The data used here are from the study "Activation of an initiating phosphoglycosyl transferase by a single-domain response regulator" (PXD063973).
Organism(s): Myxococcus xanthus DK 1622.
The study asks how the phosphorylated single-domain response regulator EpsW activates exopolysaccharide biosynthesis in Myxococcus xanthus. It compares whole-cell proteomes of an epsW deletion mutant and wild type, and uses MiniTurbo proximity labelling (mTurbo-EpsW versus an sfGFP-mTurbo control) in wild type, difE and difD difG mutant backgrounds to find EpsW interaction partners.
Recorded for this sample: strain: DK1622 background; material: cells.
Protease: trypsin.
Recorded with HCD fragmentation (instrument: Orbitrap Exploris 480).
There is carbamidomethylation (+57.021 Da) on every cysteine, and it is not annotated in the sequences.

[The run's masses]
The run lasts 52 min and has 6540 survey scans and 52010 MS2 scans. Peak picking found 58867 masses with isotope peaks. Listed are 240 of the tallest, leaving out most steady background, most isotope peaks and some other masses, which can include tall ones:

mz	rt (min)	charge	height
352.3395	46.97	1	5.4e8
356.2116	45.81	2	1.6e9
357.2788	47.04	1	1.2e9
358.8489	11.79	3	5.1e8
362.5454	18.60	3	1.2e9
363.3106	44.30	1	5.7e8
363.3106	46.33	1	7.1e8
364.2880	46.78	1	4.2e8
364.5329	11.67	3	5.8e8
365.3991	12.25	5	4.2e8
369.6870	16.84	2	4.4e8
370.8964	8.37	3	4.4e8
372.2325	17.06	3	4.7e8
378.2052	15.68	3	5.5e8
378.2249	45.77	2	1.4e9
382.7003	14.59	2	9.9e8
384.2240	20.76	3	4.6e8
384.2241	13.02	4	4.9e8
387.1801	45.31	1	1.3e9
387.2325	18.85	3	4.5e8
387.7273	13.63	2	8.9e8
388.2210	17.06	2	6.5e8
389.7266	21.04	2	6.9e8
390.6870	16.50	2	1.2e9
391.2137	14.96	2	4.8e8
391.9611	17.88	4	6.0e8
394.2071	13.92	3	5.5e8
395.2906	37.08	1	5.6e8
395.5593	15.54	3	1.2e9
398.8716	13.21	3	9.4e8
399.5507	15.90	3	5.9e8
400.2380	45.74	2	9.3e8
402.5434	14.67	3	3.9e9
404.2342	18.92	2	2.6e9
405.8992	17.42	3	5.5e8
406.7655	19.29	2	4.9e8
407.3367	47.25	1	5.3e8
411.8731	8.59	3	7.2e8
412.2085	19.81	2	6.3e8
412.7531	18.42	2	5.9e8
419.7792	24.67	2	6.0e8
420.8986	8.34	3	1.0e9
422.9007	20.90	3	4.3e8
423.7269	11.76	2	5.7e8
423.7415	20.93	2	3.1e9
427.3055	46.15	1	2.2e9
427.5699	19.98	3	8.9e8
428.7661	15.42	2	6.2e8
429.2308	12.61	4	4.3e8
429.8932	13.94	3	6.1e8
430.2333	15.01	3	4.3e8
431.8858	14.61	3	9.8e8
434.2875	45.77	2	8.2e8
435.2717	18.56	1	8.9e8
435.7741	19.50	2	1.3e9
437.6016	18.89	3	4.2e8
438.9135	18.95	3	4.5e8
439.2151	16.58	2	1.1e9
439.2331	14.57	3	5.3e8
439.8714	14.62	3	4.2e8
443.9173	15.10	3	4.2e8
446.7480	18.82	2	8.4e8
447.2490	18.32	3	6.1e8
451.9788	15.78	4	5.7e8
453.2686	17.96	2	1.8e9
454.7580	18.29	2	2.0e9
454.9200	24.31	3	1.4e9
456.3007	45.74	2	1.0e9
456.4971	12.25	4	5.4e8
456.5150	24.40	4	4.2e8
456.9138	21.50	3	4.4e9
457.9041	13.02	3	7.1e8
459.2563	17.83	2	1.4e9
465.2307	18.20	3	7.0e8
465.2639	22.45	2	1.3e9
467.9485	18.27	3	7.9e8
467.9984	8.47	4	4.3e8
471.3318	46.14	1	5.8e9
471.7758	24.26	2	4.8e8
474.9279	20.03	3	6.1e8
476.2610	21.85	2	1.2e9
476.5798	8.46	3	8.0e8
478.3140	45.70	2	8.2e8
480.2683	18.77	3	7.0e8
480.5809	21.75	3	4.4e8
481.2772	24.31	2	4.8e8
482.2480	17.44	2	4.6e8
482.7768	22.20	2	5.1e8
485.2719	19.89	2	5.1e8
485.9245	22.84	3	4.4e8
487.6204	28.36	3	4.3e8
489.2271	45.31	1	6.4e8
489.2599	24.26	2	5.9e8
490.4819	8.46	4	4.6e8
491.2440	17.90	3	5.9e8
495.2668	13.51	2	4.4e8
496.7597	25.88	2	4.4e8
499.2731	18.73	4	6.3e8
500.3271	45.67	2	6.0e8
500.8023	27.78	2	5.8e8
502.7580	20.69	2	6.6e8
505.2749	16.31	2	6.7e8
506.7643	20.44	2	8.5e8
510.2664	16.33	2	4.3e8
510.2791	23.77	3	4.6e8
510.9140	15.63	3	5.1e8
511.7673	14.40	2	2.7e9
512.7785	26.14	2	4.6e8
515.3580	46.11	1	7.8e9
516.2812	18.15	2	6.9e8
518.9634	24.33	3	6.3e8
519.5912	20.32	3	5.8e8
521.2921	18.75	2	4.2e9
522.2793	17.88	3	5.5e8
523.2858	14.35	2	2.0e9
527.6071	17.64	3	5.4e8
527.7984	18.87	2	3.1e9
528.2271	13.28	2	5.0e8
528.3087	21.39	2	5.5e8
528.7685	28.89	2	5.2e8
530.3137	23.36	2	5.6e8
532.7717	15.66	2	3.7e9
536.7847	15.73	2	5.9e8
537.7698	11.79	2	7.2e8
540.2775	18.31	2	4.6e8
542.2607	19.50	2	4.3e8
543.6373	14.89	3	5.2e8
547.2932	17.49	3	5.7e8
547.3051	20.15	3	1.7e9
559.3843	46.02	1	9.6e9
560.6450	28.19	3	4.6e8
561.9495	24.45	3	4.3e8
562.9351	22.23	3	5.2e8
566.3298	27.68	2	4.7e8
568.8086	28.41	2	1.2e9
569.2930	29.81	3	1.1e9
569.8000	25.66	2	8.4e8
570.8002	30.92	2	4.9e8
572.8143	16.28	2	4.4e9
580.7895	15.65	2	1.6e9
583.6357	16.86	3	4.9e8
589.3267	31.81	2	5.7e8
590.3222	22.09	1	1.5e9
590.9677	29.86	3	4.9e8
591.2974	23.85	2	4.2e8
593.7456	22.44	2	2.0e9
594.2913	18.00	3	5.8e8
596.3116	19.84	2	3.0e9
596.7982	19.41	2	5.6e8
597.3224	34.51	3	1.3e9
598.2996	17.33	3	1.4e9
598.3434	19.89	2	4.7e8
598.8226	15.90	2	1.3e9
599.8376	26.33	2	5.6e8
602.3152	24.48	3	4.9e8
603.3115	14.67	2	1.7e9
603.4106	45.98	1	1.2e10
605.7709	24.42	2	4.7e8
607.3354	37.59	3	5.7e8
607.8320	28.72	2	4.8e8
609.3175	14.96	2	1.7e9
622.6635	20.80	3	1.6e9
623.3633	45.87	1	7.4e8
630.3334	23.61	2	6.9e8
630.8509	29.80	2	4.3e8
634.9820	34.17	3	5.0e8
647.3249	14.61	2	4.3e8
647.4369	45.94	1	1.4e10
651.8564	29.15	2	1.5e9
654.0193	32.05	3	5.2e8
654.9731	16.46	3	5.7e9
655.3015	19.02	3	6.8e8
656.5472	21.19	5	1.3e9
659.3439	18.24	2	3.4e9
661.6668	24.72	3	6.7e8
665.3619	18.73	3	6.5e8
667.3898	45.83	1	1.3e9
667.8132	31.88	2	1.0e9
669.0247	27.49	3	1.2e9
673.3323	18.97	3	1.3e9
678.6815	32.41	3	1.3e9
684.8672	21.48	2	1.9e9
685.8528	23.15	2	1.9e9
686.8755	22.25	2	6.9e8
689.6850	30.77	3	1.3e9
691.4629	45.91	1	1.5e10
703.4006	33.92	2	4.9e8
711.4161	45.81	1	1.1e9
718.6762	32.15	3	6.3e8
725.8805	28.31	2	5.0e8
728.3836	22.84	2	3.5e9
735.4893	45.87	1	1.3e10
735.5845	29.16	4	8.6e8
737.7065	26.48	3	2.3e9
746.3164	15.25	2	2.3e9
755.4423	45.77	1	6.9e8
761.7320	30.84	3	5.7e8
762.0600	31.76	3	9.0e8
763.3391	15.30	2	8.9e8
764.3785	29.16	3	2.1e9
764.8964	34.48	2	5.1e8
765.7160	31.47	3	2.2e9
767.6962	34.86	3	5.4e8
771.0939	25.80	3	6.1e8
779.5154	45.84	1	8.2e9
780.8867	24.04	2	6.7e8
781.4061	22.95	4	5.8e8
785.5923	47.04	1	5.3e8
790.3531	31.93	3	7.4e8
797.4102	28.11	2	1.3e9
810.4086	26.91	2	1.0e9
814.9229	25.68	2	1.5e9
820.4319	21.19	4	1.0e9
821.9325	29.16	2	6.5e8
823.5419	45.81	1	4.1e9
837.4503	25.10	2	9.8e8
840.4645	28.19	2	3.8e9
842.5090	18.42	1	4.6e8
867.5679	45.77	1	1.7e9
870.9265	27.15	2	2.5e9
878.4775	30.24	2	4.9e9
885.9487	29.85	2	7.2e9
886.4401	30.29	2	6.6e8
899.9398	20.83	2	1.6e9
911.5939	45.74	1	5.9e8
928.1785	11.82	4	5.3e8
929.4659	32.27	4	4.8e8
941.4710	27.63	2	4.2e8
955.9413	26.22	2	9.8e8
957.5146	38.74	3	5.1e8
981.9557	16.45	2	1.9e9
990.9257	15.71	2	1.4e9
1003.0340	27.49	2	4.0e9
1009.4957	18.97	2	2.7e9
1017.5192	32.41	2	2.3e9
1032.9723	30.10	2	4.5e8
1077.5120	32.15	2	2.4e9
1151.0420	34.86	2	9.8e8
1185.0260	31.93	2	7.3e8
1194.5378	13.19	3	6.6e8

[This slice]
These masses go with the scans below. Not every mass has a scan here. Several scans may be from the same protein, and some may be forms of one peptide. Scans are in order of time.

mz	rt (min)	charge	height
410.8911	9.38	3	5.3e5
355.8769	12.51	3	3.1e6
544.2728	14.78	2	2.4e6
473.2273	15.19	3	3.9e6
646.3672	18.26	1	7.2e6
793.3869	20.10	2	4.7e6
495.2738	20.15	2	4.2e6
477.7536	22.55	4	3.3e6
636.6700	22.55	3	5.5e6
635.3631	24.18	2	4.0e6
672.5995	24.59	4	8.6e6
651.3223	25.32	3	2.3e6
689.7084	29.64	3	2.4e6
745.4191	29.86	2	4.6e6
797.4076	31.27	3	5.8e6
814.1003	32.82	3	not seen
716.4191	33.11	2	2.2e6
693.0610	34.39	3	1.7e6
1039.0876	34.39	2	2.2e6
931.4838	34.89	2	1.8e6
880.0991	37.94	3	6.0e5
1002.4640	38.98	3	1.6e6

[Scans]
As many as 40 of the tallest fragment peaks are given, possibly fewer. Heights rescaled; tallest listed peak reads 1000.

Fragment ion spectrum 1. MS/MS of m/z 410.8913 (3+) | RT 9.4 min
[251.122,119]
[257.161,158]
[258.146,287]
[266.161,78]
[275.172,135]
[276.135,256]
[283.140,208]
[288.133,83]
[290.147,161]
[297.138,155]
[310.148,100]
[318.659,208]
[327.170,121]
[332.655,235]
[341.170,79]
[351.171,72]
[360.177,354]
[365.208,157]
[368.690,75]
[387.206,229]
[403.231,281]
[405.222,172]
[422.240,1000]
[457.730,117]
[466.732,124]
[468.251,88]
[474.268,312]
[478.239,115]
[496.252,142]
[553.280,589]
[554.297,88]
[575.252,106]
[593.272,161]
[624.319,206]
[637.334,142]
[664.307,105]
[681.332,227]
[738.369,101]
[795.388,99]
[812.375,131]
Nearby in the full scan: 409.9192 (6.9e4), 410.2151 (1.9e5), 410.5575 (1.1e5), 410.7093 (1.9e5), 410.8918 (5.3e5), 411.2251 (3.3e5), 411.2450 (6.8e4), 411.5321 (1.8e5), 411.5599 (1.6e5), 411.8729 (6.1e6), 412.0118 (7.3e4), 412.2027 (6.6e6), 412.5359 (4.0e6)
Interpretation: AKVHGTYALDR, 99%
Source protein: Polyketide synthase type I (MXAN_3620, Q1D6B6)
Matched peaks:
- 290.147: y2 +DR
- 403.231: y3 +L
- 474.268: y4 +A
- 637.334: y5 +Y
- 738.369: y6 +T
- 795.388: y7 +G
- 466.732: y8(2+) +H
- 457.730: y8-H2O(2+)
- 405.222: parent-NH3(3+)
Likely interfering peptide: KHETNAMFQK/3 at m/z 411.87, with b2 266.161, y2 275.172, y3 422.240, b4 496.252, y4 553.280, y5 624.319, b6 681.332, b7 812.375

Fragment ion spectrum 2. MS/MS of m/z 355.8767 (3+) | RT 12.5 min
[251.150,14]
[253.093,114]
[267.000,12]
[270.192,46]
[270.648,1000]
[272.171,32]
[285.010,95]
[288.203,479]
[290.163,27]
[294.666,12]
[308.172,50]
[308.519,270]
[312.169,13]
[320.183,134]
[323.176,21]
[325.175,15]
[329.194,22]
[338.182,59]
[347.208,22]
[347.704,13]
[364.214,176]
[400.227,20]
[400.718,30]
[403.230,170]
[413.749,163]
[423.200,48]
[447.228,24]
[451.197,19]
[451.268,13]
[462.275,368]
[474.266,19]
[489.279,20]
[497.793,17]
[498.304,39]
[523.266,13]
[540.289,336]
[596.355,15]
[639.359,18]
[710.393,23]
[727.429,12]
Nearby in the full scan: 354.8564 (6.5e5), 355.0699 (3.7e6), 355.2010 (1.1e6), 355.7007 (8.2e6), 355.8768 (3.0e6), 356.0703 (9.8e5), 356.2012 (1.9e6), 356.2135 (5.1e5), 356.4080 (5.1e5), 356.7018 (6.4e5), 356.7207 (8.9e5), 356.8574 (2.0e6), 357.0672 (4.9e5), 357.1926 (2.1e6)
Interpretation: AAPVLERPGR, 95%
Source protein: Polyketide synthase type I (MXAN_3620, Q1D6B6)
Matched peaks:
- 329.194: y3 +PGR
- 727.429: y6 +LER
- 364.214: y6(2+)
- 413.749: y7(2+) +V
- 462.275: y8(2+) +P
- 308.519: y8(3+)
- 497.793: y9(2+) +A
- 312.169: y3-NH3
- 710.393: y6-NH3
- 489.279: y9-NH3(2+)
- 498.304: internal VLER

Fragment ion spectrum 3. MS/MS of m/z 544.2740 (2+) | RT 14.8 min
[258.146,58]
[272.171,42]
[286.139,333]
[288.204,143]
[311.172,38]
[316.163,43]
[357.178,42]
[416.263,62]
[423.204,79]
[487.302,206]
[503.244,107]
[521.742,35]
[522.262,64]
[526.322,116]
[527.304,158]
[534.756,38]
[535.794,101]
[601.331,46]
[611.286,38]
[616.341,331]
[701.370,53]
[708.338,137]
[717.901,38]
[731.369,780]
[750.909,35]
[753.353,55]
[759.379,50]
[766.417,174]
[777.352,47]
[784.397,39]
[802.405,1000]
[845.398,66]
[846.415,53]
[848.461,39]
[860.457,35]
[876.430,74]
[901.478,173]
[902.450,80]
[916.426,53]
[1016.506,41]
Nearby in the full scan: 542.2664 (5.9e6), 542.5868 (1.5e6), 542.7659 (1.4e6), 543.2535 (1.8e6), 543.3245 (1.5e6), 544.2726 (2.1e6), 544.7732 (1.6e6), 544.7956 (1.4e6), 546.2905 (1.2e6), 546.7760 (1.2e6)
Interpretation: ADVADEAQLR, 99%
Source protein: Polyketide synthase type I (MXAN_3620, Q1D6B6)
Matched peaks:
- 288.204: y2 +LR
- 416.263: y3 +Q
- 487.302: y4 +A
- 616.341: y5 +E
- 731.369: y6 +D
- 802.405: y7 +A
- 901.478: y8 +V
- 1016.506: y9 +D
- 286.139: b3 +ADV
- 357.178: b4 +A
- 784.397: y7-H2O
- 258.146: a3

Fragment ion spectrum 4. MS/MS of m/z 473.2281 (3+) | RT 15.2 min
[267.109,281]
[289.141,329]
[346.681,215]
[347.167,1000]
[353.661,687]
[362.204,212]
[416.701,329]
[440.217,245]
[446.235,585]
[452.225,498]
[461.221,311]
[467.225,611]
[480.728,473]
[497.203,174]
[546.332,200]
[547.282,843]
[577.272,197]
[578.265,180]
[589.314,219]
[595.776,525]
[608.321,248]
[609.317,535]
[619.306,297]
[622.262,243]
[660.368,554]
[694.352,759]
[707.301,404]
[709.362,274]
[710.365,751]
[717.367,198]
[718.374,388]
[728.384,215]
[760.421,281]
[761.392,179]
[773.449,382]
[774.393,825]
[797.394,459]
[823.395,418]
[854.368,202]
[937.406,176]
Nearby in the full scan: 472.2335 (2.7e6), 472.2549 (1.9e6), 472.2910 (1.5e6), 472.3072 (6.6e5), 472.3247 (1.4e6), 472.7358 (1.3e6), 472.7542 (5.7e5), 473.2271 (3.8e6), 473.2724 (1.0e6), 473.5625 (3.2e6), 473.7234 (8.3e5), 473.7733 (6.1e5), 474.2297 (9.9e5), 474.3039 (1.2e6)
Interpretation: QVTEHEFTVDGR, 99%
Source protein: Polyketide synthase type I (MXAN_3620, Q1D6B6)
Matched peaks:
- 347.167: y3 +DGR
- 446.235: y4 +V
- 547.282: y5 +T
- 694.352: y6 +F
- 823.395: y7 +E
- 480.728: y8(2+) +H
- 595.776: y10(2+) +TE
- 440.217: b4-H2O
- 577.272: b5-H2O
- 289.141: b5-H2O(2+)
- 707.301: b6-NH3
- 353.661: b6-H2O(2+)
- 854.368: b7-NH3
- 467.225: parent-H2O(3+)
- 267.109: internal EH
- 497.203: internal TEHE

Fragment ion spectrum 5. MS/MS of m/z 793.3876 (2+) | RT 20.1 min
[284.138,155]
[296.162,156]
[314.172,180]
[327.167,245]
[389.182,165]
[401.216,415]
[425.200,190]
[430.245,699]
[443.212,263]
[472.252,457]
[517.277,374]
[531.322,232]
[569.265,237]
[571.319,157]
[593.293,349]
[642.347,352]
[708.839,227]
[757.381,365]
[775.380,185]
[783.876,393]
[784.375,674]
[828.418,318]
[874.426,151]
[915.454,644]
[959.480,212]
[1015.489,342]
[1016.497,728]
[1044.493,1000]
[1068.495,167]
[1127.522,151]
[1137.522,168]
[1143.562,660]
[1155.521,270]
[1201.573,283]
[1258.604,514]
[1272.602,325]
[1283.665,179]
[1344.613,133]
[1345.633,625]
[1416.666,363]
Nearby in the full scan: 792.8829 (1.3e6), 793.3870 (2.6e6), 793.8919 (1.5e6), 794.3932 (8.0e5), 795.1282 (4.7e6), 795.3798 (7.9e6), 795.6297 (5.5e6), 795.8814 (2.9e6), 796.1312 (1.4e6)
Interpretation: EALEVESADAVAPER, 99%
Source protein: Polyketide synthase type I (MXAN_3620, Q1D6B6)
Matched peaks:
- 401.216: y3 +PER
- 472.252: y4 +A
- 571.319: y5 +V
- 757.381: y7 +DA
- 828.418: y8 +A
- 915.454: y9 +S
- 1044.493: y10 +E
- 1143.562: y11 +V
- 1272.602: y12 +E
- 314.172: b3 +EAL
- 443.212: b4 +E
- 296.162: b3-H2O
- 425.200: b4-H2O
- 784.375: parent-H2O(2+)

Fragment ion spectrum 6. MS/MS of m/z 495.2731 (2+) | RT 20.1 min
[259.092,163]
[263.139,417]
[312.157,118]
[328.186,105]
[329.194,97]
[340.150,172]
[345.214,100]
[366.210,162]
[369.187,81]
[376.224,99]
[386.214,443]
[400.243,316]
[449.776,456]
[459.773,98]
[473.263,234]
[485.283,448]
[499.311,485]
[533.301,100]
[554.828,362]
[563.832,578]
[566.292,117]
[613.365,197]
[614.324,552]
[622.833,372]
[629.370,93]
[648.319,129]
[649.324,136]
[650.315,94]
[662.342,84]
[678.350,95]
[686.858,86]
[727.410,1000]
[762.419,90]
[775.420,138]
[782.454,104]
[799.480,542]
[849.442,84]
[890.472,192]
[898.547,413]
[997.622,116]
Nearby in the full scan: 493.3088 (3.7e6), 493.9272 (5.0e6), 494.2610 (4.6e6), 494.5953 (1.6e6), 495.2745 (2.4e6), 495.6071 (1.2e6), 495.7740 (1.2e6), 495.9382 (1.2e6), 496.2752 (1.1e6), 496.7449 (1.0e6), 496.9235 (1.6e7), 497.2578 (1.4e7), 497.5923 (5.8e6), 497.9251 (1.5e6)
Interpretation: VYLEVGPGR, 99%
Source protein: Polyketide synthase type I (MXAN_3620, Q1D6B6)
Matched peaks:
- 329.194: y3 +PGR
- 386.214: y4 +G
- 485.283: y5 +V
- 614.324: y6 +E
- 727.410: y7 +L
- 890.472: y8 +Y
- 263.139: b2 +VY
- 376.224: b3 +L
- 369.187: y4-NH3

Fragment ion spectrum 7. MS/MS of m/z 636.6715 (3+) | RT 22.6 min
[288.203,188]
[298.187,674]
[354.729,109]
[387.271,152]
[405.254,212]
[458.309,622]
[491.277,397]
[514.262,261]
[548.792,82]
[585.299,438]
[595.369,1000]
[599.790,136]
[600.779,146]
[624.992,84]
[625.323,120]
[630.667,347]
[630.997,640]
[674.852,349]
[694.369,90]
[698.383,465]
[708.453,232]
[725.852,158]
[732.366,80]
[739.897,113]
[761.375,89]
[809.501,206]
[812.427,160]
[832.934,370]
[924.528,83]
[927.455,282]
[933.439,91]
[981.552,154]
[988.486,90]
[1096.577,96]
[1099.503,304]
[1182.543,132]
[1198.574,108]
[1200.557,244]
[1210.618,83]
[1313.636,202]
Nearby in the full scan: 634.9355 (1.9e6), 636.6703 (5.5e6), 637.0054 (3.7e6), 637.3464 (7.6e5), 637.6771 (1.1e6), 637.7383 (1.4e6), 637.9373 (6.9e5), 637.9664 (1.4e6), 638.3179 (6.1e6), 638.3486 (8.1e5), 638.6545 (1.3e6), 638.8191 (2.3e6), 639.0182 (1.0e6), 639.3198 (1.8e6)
Interpretation: RLEDALNDGDTIHAVIR, 99%
Source protein: Polyketide synthase type I (MXAN_3620, Q1D6B6)
Matched peaks:
- 288.203: y2 +IR
- 387.271: y3 +V
- 458.309: y4 +A
- 595.369: y5 +H
- 298.187: y5(2+)
- 708.453: y6 +I
- 354.729: y6(2+)
- 809.501: y7 +T
- 405.254: y7(2+)
- 924.528: y8 +D
- 981.552: y9 +G
- 491.277: y9(2+)
- 1096.577: y10 +D
- 548.792: y10(2+)
- 1210.618: y11 +N
- 514.262: b4
- 585.299: b5 +A
- 698.383: b6 +L
- 812.427: b7 +N
- 927.455: b8 +D
- 1099.503: b10 +GD
- 1200.557: b11 +T
- 600.779: b11(2+)
- 1313.636: b12 +I
- 725.852: b13(2+) +H
- 761.375: b14(2+) +A
- 1182.543: b11-H2O
- 630.667: parent-H2O(3+)
- 630.997: parent-NH3(3+)

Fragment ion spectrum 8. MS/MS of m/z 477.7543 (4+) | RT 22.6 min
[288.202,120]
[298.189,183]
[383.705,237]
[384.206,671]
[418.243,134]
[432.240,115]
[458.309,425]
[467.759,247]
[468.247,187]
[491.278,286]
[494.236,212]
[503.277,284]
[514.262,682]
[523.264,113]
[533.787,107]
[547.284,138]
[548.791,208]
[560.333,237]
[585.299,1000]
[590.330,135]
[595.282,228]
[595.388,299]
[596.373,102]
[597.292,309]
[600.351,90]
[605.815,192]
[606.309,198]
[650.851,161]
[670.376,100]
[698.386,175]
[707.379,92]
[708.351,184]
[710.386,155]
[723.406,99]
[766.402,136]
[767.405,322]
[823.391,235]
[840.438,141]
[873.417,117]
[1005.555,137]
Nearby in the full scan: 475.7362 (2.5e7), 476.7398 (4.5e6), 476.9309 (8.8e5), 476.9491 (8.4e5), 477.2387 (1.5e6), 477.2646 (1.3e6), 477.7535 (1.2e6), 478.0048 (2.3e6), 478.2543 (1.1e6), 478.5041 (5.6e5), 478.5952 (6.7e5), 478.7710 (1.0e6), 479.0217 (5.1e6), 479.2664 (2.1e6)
Same neutral mass as scan 7, in a different charge state and at about the same time. The peaks in common include scan 7's b4, b5, b6, y2, y4, y5(2+), y9(2+) and y10(2+).
Interpretation: RLEDALNDGDTIHAVIR, 99%
Source protein: Polyketide synthase type I (MXAN_3620, Q1D6B6)
Matched peaks:
- 288.202: y2 +IR
- 458.309: y4 +AV
- 298.189: y5(2+) +H
- 491.278: y9(2+)
- 548.791: y10(2+) +D
- 605.815: y11(2+) +N
- 514.262: b4
- 585.299: b5 +A
- 698.386: b6 +L

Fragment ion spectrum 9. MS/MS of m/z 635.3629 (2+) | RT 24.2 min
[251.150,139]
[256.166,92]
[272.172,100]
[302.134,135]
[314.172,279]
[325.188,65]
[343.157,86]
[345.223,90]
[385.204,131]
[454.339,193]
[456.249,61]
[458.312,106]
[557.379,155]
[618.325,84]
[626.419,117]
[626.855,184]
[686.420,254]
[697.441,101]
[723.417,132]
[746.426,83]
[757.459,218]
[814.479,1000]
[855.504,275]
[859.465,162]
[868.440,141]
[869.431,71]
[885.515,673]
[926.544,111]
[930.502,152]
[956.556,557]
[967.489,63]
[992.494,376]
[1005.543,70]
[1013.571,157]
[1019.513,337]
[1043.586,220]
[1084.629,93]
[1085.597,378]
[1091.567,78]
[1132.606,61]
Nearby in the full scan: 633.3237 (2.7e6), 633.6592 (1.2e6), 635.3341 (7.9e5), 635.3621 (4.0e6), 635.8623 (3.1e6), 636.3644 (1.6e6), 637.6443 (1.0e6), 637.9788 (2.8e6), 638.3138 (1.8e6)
Interpretation: ALEAAGAEVLVAR, 99%
Source protein: Polyketide synthase type I (MXAN_3620, Q1D6B6)
Matched peaks:
- 345.223: y3 +VAR
- 458.312: y4 +L
- 557.379: y5 +V
- 686.420: y6 +E
- 757.459: y7 +A
- 814.479: y8 +G
- 885.515: y9 +A
- 956.556: y10 +A
- 1085.597: y11 +E
- 314.172: b3 +ALE
- 385.204: b4 +A
- 456.249: b5 +A
- 626.855: parent-NH3(2+)
Likely interfering peptide: ALASAGTAGALLPR/2 at m/z 634.87, with b3 256.166, y2 272.172, y7 697.441, y9 855.504, y10 926.544, y11 1013.571

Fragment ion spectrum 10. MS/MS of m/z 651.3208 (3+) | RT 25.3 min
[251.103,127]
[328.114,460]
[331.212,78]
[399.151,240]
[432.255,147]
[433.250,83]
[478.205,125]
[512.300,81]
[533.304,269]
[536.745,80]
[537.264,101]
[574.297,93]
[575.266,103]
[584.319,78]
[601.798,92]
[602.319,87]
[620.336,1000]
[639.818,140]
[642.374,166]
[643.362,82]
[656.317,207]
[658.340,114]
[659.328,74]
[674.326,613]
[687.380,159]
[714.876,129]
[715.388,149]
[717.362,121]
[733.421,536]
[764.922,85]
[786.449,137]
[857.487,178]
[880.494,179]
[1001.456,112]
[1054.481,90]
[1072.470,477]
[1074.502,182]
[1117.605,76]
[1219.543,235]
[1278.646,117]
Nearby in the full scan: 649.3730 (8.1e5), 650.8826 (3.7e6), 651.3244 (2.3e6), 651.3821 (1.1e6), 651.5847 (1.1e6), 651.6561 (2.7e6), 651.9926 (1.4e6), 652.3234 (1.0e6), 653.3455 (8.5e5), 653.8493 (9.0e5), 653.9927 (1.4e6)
Interpretation: HPQDPVPDDAFLSTTVGR, 99%
Source protein: Polyketide synthase type I (MXAN_3620, Q1D6B6)
Matched peaks:
- 331.212: y3 +VGR
- 432.255: y4 +T
- 533.304: y5 +T
- 620.336: y6 +S
- 733.421: y7 +L
- 880.494: y8 +F
- 1278.646: y12
- 639.818: y12(2+)
- 478.205: b4
- 575.266: b5 +P
- 674.326: b6 +V
- 1072.470: b10
- 536.745: b10(2+)
- 1219.543: b11 +F
- 602.319: y6-H2O
- 656.317: b6-H2O
- 328.114: internal PDD
- 399.151: internal PDDA
- 537.264: internal PQDPV

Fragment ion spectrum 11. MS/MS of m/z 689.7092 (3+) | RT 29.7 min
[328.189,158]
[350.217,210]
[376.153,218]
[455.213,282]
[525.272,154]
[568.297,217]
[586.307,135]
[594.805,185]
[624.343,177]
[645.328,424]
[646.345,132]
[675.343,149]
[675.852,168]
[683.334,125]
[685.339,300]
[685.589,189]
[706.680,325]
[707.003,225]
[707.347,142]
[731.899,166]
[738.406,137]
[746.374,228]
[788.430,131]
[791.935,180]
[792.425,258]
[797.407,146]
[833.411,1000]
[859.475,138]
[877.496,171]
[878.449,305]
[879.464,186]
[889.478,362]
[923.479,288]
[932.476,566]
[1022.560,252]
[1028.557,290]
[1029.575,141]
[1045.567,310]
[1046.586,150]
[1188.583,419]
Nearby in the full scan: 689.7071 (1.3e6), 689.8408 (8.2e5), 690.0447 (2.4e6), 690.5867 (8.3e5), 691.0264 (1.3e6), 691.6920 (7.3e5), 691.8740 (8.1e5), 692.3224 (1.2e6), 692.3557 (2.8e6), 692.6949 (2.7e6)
Interpretation: VVEAPLEGQVLVSTGNLDAR, 90%
Source protein: Polyketide synthase type I (MXAN_3620, Q1D6B6)
Matched peaks:
- 645.328: y6
- 746.374: y7 +T
- 833.411: y8 +S
- 932.476: y9 +V
- 1045.567: y10 +L
- 328.189: b3 +VVE
- 738.406: b7
- 923.479: b9 +GQ
- 1022.560: b10 +V
- 1028.557: y10-NH3

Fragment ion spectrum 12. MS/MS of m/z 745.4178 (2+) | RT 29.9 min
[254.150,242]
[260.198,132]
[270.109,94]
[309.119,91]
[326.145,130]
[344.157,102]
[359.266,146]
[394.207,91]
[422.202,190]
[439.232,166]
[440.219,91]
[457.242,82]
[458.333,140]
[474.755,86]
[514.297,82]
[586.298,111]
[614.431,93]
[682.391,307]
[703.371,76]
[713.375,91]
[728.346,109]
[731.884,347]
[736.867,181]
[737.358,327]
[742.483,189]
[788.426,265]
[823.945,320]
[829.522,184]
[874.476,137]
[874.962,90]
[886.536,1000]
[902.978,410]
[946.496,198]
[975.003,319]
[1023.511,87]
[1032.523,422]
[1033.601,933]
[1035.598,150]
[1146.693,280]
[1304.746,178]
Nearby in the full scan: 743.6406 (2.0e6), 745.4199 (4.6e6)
Interpretation: GQGTLFGSGAGVVVLK, 90%
Source protein: Polyketide synthase type I (MXAN_3620, Q1D6B6)
Matched peaks:
- 260.198: y2 +LK
- 359.266: y3 +V
- 458.333: y4 +V
- 614.431: y6 +GV
- 742.483: y8 +GA
- 829.522: y9 +S
- 886.536: y10 +G
- 1033.601: y11 +F
- 1146.693: y12 +L
- 1304.746: y14 +GT
- 344.157: b4
- 457.242: b5 +L
- 1032.523: b12
- 326.145: b4-H2O
- 439.232: b5-H2O
- 440.219: b5-NH3
- 586.298: b6-H2O

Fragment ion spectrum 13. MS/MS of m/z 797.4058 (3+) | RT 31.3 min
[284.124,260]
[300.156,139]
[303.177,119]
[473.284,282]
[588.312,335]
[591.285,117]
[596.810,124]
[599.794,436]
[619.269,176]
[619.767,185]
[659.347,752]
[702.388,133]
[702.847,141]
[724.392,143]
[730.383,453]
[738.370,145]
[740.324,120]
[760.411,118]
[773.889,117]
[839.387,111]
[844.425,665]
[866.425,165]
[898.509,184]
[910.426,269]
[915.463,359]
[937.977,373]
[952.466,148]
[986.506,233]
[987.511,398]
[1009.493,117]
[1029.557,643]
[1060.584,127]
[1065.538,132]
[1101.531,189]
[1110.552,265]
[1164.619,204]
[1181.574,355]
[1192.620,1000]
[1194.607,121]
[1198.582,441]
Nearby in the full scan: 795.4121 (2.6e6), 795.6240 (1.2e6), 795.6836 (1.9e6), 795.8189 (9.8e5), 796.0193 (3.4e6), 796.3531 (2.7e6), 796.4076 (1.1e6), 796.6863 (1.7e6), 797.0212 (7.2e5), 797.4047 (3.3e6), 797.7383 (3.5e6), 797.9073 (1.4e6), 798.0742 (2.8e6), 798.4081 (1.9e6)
Interpretation: LGFDLRPVMYPDAANAADAVQR, 98%
Source protein: Polyketide synthase type I (MXAN_3620, Q1D6B6)
Matched peaks:
- 303.177: y2 +QR
- 473.284: y4 +AV
- 588.312: y5 +D
- 659.347: y6 +A
- 730.383: y7 +A
- 844.425: y8 +N
- 915.463: y9 +A
- 986.506: y10 +A
- 1101.531: y11 +D
- 1198.582: y12 +P
- 599.794: y12(2+)
- 1110.552: y20(2+)
- 702.388: b6
- 898.509: b8 +PV
- 1029.557: b9 +M
- 1192.620: b10 +Y
- 596.810: b10(2+)
- 702.847: b12(2+) +PD
- 738.370: b13(2+) +A
- 773.889: b14(2+) +A
- 866.425: b16(2+) +NA
- 591.285: y12-NH3(2+)
- 1164.619: a10
- 284.124: internal PDA

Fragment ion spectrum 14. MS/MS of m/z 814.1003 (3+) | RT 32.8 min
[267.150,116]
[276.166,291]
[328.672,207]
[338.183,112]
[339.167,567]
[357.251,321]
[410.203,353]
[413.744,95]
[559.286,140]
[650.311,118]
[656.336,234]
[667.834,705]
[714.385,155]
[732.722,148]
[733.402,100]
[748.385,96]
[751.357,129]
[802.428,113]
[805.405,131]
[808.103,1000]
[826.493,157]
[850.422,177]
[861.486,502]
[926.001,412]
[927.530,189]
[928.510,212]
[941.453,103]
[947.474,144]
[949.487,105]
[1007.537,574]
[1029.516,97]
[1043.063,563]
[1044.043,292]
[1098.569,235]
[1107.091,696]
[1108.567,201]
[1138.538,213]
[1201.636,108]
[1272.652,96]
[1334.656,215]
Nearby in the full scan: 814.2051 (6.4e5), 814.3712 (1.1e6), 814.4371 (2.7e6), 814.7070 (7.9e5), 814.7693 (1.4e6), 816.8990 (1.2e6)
Interpretation: QVQAYEPLRIEADTPVSWPLK, 90%
Source protein: Polyketide synthase type I (MXAN_3620, Q1D6B6)
Matched peaks:
- 357.251: y3 +PLK
- 826.493: y7
- 413.744: y7(2+)
- 927.530: y8 +T
- 861.486: y15(2+)
- 926.001: y16(2+) +E
- 1007.537: y17(2+) +Y
- 1043.063: y18(2+) +A
- 1107.091: y19(2+) +Q
- 949.487: b17(2+)
- 1098.569: y19-NH3(2+)
- 338.183: b3-H2O
- 339.167: b3-NH3
- 410.203: b4-NH3
- 748.385: b13-H2O(2+)
- 808.103: parent-H2O(3+)

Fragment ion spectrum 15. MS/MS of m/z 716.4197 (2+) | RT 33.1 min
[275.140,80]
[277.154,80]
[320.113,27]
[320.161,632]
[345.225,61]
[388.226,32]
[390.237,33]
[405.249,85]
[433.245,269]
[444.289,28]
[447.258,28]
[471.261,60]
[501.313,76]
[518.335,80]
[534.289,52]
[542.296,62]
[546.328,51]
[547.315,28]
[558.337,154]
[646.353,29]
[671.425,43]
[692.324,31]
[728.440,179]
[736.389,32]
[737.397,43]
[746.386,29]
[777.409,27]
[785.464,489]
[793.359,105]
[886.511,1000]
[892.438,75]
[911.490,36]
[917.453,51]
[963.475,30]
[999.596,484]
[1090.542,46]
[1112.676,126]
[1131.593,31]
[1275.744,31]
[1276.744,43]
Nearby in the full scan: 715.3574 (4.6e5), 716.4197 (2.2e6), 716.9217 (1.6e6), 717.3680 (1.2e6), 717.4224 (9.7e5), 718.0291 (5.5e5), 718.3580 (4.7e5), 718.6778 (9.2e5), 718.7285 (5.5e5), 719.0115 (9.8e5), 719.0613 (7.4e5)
Interpretation: GVYLITGGLGGVGLR, 99%
Source protein: Polyketide synthase type I (MXAN_3620, Q1D6B6)
Matched peaks:
- 345.225: y3 +GLR
- 444.289: y4 +V
- 501.313: y5 +G
- 558.337: y6 +G
- 671.425: y7 +L
- 728.440: y8 +G
- 785.464: y9 +G
- 886.511: y10 +T
- 999.596: y11 +I
- 1112.676: y12 +L
- 1275.744: y13 +Y
- 320.161: b3 +GVY
- 433.245: b4 +L
- 546.328: b5 +I
- 405.249: a4
- 518.335: a5
- 277.154: internal YL
- 390.237: internal YLI
- 1276.744: y13 iso1

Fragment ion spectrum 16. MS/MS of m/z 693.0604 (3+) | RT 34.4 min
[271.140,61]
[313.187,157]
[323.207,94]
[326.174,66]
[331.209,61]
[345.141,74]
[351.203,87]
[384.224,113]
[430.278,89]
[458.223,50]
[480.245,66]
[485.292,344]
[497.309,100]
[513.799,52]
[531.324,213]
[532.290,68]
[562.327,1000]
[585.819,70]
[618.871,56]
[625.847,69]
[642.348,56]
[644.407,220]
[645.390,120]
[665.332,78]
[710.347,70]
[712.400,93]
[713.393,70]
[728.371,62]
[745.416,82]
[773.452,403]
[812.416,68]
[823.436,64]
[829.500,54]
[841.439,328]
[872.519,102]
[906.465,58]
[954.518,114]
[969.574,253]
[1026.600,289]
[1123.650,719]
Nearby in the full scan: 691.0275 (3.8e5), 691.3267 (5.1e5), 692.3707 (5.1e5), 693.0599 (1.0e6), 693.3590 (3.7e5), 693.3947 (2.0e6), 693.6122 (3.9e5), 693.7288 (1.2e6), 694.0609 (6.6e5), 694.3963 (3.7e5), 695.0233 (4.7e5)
Interpretation: LAQALSGAELPGPVELTVVGR, 99%
Source protein: Polyketide synthase type I (MXAN_3620, Q1D6B6)
Matched peaks:
- 331.209: y3 +VGR
- 430.278: y4 +V
- 531.324: y5 +T
- 644.407: y6 +L
- 773.452: y7 +E
- 872.519: y8 +V
- 969.574: y9 +P
- 485.292: y9(2+)
- 1026.600: y10 +G
- 513.799: y10(2+)
- 1123.650: y11 +P
- 562.327: y11(2+)
- 618.871: y12(2+) +L
- 313.187: b3 +LAQ
- 384.224: b4 +A
- 497.309: b5 +L
- 712.400: b8 +SGA
- 841.439: b9 +E
- 954.518: b10 +L
- 823.436: b9-H2O
- 271.140: internal AQA
- 326.174: internal PVE
- 345.141: internal SGAE
- 351.203: internal PGPV
- 480.245: internal PGPVE

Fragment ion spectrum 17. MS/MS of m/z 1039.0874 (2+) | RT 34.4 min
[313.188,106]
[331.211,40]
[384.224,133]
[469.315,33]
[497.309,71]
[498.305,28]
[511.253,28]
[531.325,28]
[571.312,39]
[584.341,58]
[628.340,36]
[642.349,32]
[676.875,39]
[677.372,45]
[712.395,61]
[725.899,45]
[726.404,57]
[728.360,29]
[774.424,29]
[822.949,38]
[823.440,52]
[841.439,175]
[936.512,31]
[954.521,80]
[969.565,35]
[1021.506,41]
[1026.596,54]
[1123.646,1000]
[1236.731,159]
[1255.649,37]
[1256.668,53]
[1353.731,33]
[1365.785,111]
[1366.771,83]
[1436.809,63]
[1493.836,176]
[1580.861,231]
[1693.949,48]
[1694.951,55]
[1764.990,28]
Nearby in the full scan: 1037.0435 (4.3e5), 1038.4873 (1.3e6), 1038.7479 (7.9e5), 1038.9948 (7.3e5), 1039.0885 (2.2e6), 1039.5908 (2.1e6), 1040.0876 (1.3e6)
Same neutral mass as scan 16, at another charge and at about the same time. Shared peaks include scan 16's b8, b9, b10, y3, y5, y9, y10 and y11.
Interpretation: LAQALSGAELPGPVELTVVGR, 99%
Source protein: Polyketide synthase type I (MXAN_3620, Q1D6B6)
Matched peaks:
- 331.211: y3 +VGR
- 531.325: y5 +TV
- 969.565: y9
- 1026.596: y10 +G
- 1123.646: y11 +P
- 1236.731: y12 +L
- 1365.785: y13 +E
- 1436.809: y14 +A
- 1493.836: y15 +G
- 1580.861: y16 +S
- 1693.949: y17 +L
- 1764.990: y18 +A
- 313.188: b3 +LAQ
- 384.224: b4 +A
- 497.309: b5 +L
- 584.341: b6 +S
- 712.395: b8 +GA
- 841.439: b9 +E
- 954.521: b10 +L
- 823.440: b9-H2O
- 936.512: b10-H2O
- 469.315: a5
- 1694.951: y17 iso1

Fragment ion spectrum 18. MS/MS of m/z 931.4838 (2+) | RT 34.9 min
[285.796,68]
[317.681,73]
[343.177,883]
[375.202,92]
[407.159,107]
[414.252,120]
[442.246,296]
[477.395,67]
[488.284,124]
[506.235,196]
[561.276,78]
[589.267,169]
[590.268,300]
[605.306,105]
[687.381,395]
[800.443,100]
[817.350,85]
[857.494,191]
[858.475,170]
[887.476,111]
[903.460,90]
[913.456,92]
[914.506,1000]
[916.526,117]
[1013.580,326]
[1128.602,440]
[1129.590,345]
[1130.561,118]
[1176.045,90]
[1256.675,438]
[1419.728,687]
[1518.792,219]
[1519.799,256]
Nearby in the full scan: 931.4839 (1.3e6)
Interpretation: GWVVYQDVGGLGAALAER selected as M+1, 99%
Source protein: Polyketide synthase type I (MXAN_3620, Q1D6B6)
Matched peaks:
- 375.202: y3 +AER
- 488.284: y4 +L
- 687.381: y7 +GAA
- 857.494: y9 +GL
- 914.506: y10 +G
- 1013.580: y11 +V
- 1128.602: y12 +D
- 1256.675: y13 +Q
- 1419.728: y14 +Y
- 1518.792: y15 +V
- 343.177: b3 +GWV
- 442.246: b4 +V
- 605.306: b5 +Y
- 800.443: y16-H2O(2+)
- 414.252: a4
- 407.159: internal YQD
- 1519.799: y15 iso1

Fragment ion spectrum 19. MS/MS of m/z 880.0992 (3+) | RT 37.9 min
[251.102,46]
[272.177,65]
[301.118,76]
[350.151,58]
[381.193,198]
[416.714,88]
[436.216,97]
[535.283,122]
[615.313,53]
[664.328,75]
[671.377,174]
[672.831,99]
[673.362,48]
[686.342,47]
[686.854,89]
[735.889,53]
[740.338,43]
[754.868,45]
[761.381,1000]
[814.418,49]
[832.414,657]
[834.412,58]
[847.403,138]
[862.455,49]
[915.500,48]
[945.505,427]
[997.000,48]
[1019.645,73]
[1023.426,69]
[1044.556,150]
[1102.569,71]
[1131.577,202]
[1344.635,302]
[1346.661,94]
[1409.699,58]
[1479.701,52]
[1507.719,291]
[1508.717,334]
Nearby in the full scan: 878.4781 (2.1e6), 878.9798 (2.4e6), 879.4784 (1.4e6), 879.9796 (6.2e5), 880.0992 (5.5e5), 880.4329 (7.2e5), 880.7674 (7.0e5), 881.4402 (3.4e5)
Interpretation: VPLPTYPFEGQDYWLAPEVSSSR, 98%
Source protein: Polyketide synthase type I (MXAN_3620, Q1D6B6)
Matched peaks:
- 436.216: y4
- 535.283: y5 +V
- 664.328: y6 +E
- 761.381: y7 +P
- 381.193: y7(2+)
- 832.414: y8 +A
- 416.714: y8(2+)
- 945.505: y9 +L
- 1131.577: y10 +W
- 671.377: b6
- 915.500: b8 +PF
- 1044.556: b9 +E
- 1344.635: b12 +GQD
- 1507.719: b13 +Y
- 814.418: y8-H2O
- 350.151: internal YW
- 1508.717: b13 iso1

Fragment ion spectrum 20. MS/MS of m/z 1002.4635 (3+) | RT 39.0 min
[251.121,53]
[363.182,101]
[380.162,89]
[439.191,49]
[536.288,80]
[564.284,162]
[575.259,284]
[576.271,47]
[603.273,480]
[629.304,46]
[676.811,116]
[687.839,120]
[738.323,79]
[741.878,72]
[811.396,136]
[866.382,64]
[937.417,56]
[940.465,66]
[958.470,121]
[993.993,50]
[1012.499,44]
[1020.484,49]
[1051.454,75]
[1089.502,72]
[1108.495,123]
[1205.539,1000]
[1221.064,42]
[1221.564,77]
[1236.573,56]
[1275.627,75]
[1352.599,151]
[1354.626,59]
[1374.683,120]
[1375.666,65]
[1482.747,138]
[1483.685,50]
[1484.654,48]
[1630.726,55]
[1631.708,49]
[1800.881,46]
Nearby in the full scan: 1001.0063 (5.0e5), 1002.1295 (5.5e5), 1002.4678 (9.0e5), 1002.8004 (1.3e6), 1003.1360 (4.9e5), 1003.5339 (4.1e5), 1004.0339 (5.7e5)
Interpretation: MFTLAPGNSTPSAVFMFPGGGAQYPDMGR selected as M+1, 99%
Source protein: Polyketide synthase type I (MXAN_3620, Q1D6B6)
Matched peaks:
- 363.182: y3 +MGR
- 575.259: y5 +PD
- 738.323: y6 +Y
- 866.382: y7 +Q
- 937.417: y8 +A
- 1051.454: y10 +GG
- 1108.495: y11 +G
- 1205.539: y12 +P
- 603.273: y12(2+)
- 1352.599: y13 +F
- 676.811: y13(2+)
- 1630.726: y15 +FM
- 1221.064: y24(2+)
- 380.162: b3 +MFT
- 564.284: b5 +LA
- 1020.484: b10
- 1275.627: b13 +PSA
- 1374.683: b14 +V
- 1354.626: y27-H2O(2+)
- 251.121: a2
- 536.288: a5
- 1221.564: y24(2+) iso1

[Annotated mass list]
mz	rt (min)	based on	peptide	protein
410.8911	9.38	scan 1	AKVHGTYALDR	Polyketide synthase type I (Q1D6B6)
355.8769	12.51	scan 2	AAPVLERPGR	Polyketide synthase type I (Q1D6B6)
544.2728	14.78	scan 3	ADVADEAQLR	Polyketide synthase type I (Q1D6B6)
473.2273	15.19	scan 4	QVTEHEFTVDGR	Polyketide synthase type I (Q1D6B6)
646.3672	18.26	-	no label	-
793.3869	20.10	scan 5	EALEVESADAVAPER	Polyketide synthase type I (Q1D6B6)
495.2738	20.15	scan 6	VYLEVGPGR	Polyketide synthase type I (Q1D6B6)
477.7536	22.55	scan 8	RLEDALNDGDTIHAVIR	Polyketide synthase type I (Q1D6B6)
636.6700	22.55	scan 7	RLEDALNDGDTIHAVIR	Polyketide synthase type I (Q1D6B6)
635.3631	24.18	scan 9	ALEAAGAEVLVAR	Polyketide synthase type I (Q1D6B6)
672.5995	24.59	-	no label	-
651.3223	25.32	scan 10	HPQDPVPDDAFLSTTVGR	Polyketide synthase type I (Q1D6B6)
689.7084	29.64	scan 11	VVEAPLEGQVLVSTGNLDAR	Polyketide synthase type I (Q1D6B6)
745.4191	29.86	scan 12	GQGTLFGSGAGVVVLK	Polyketide synthase type I (Q1D6B6)
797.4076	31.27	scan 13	LGFDLRPVMYPDAANAADAVQR	Polyketide synthase type I (Q1D6B6)
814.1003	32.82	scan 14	QVQAYEPLRIEADTPVSWPLK	Polyketide synthase type I (Q1D6B6)
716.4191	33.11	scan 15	GVYLITGGLGGVGLR	Polyketide synthase type I (Q1D6B6)
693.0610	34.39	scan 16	LAQALSGAELPGPVELTVVGR	Polyketide synthase type I (Q1D6B6)
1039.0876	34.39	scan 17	LAQALSGAELPGPVELTVVGR	Polyketide synthase type I (Q1D6B6)
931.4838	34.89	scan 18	GWVVYQDVGGLGAALAER selected as M+1	Polyketide synthase type I (Q1D6B6)
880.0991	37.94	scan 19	VPLPTYPFEGQDYWLAPEVSSSR	Polyketide synthase type I (Q1D6B6)
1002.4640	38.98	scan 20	MFTLAPGNSTPSAVFMFPGGGAQYPDMGR selected as M+1	Polyketide synthase type I (Q1D6B6)

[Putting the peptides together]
- Scans 1, 2, 3, 4, 5, 6, 7, 8, 9, 10, 11, 12, 13, 14, 15, 16, 17, 18, 19 and 20: 18 peptides of Polyketide synthase type I (MXAN_3620, Q1D6B6). These scans cover residues 70-79, 243-275, 524-552, 576-597, 803-811, 835-852, 874-896, 932-949, 968-979, 1028-1063, 1116-1136, 1139-1153, 1188-1210, 1255-1265 and 1355-1374 of its 1507 residues.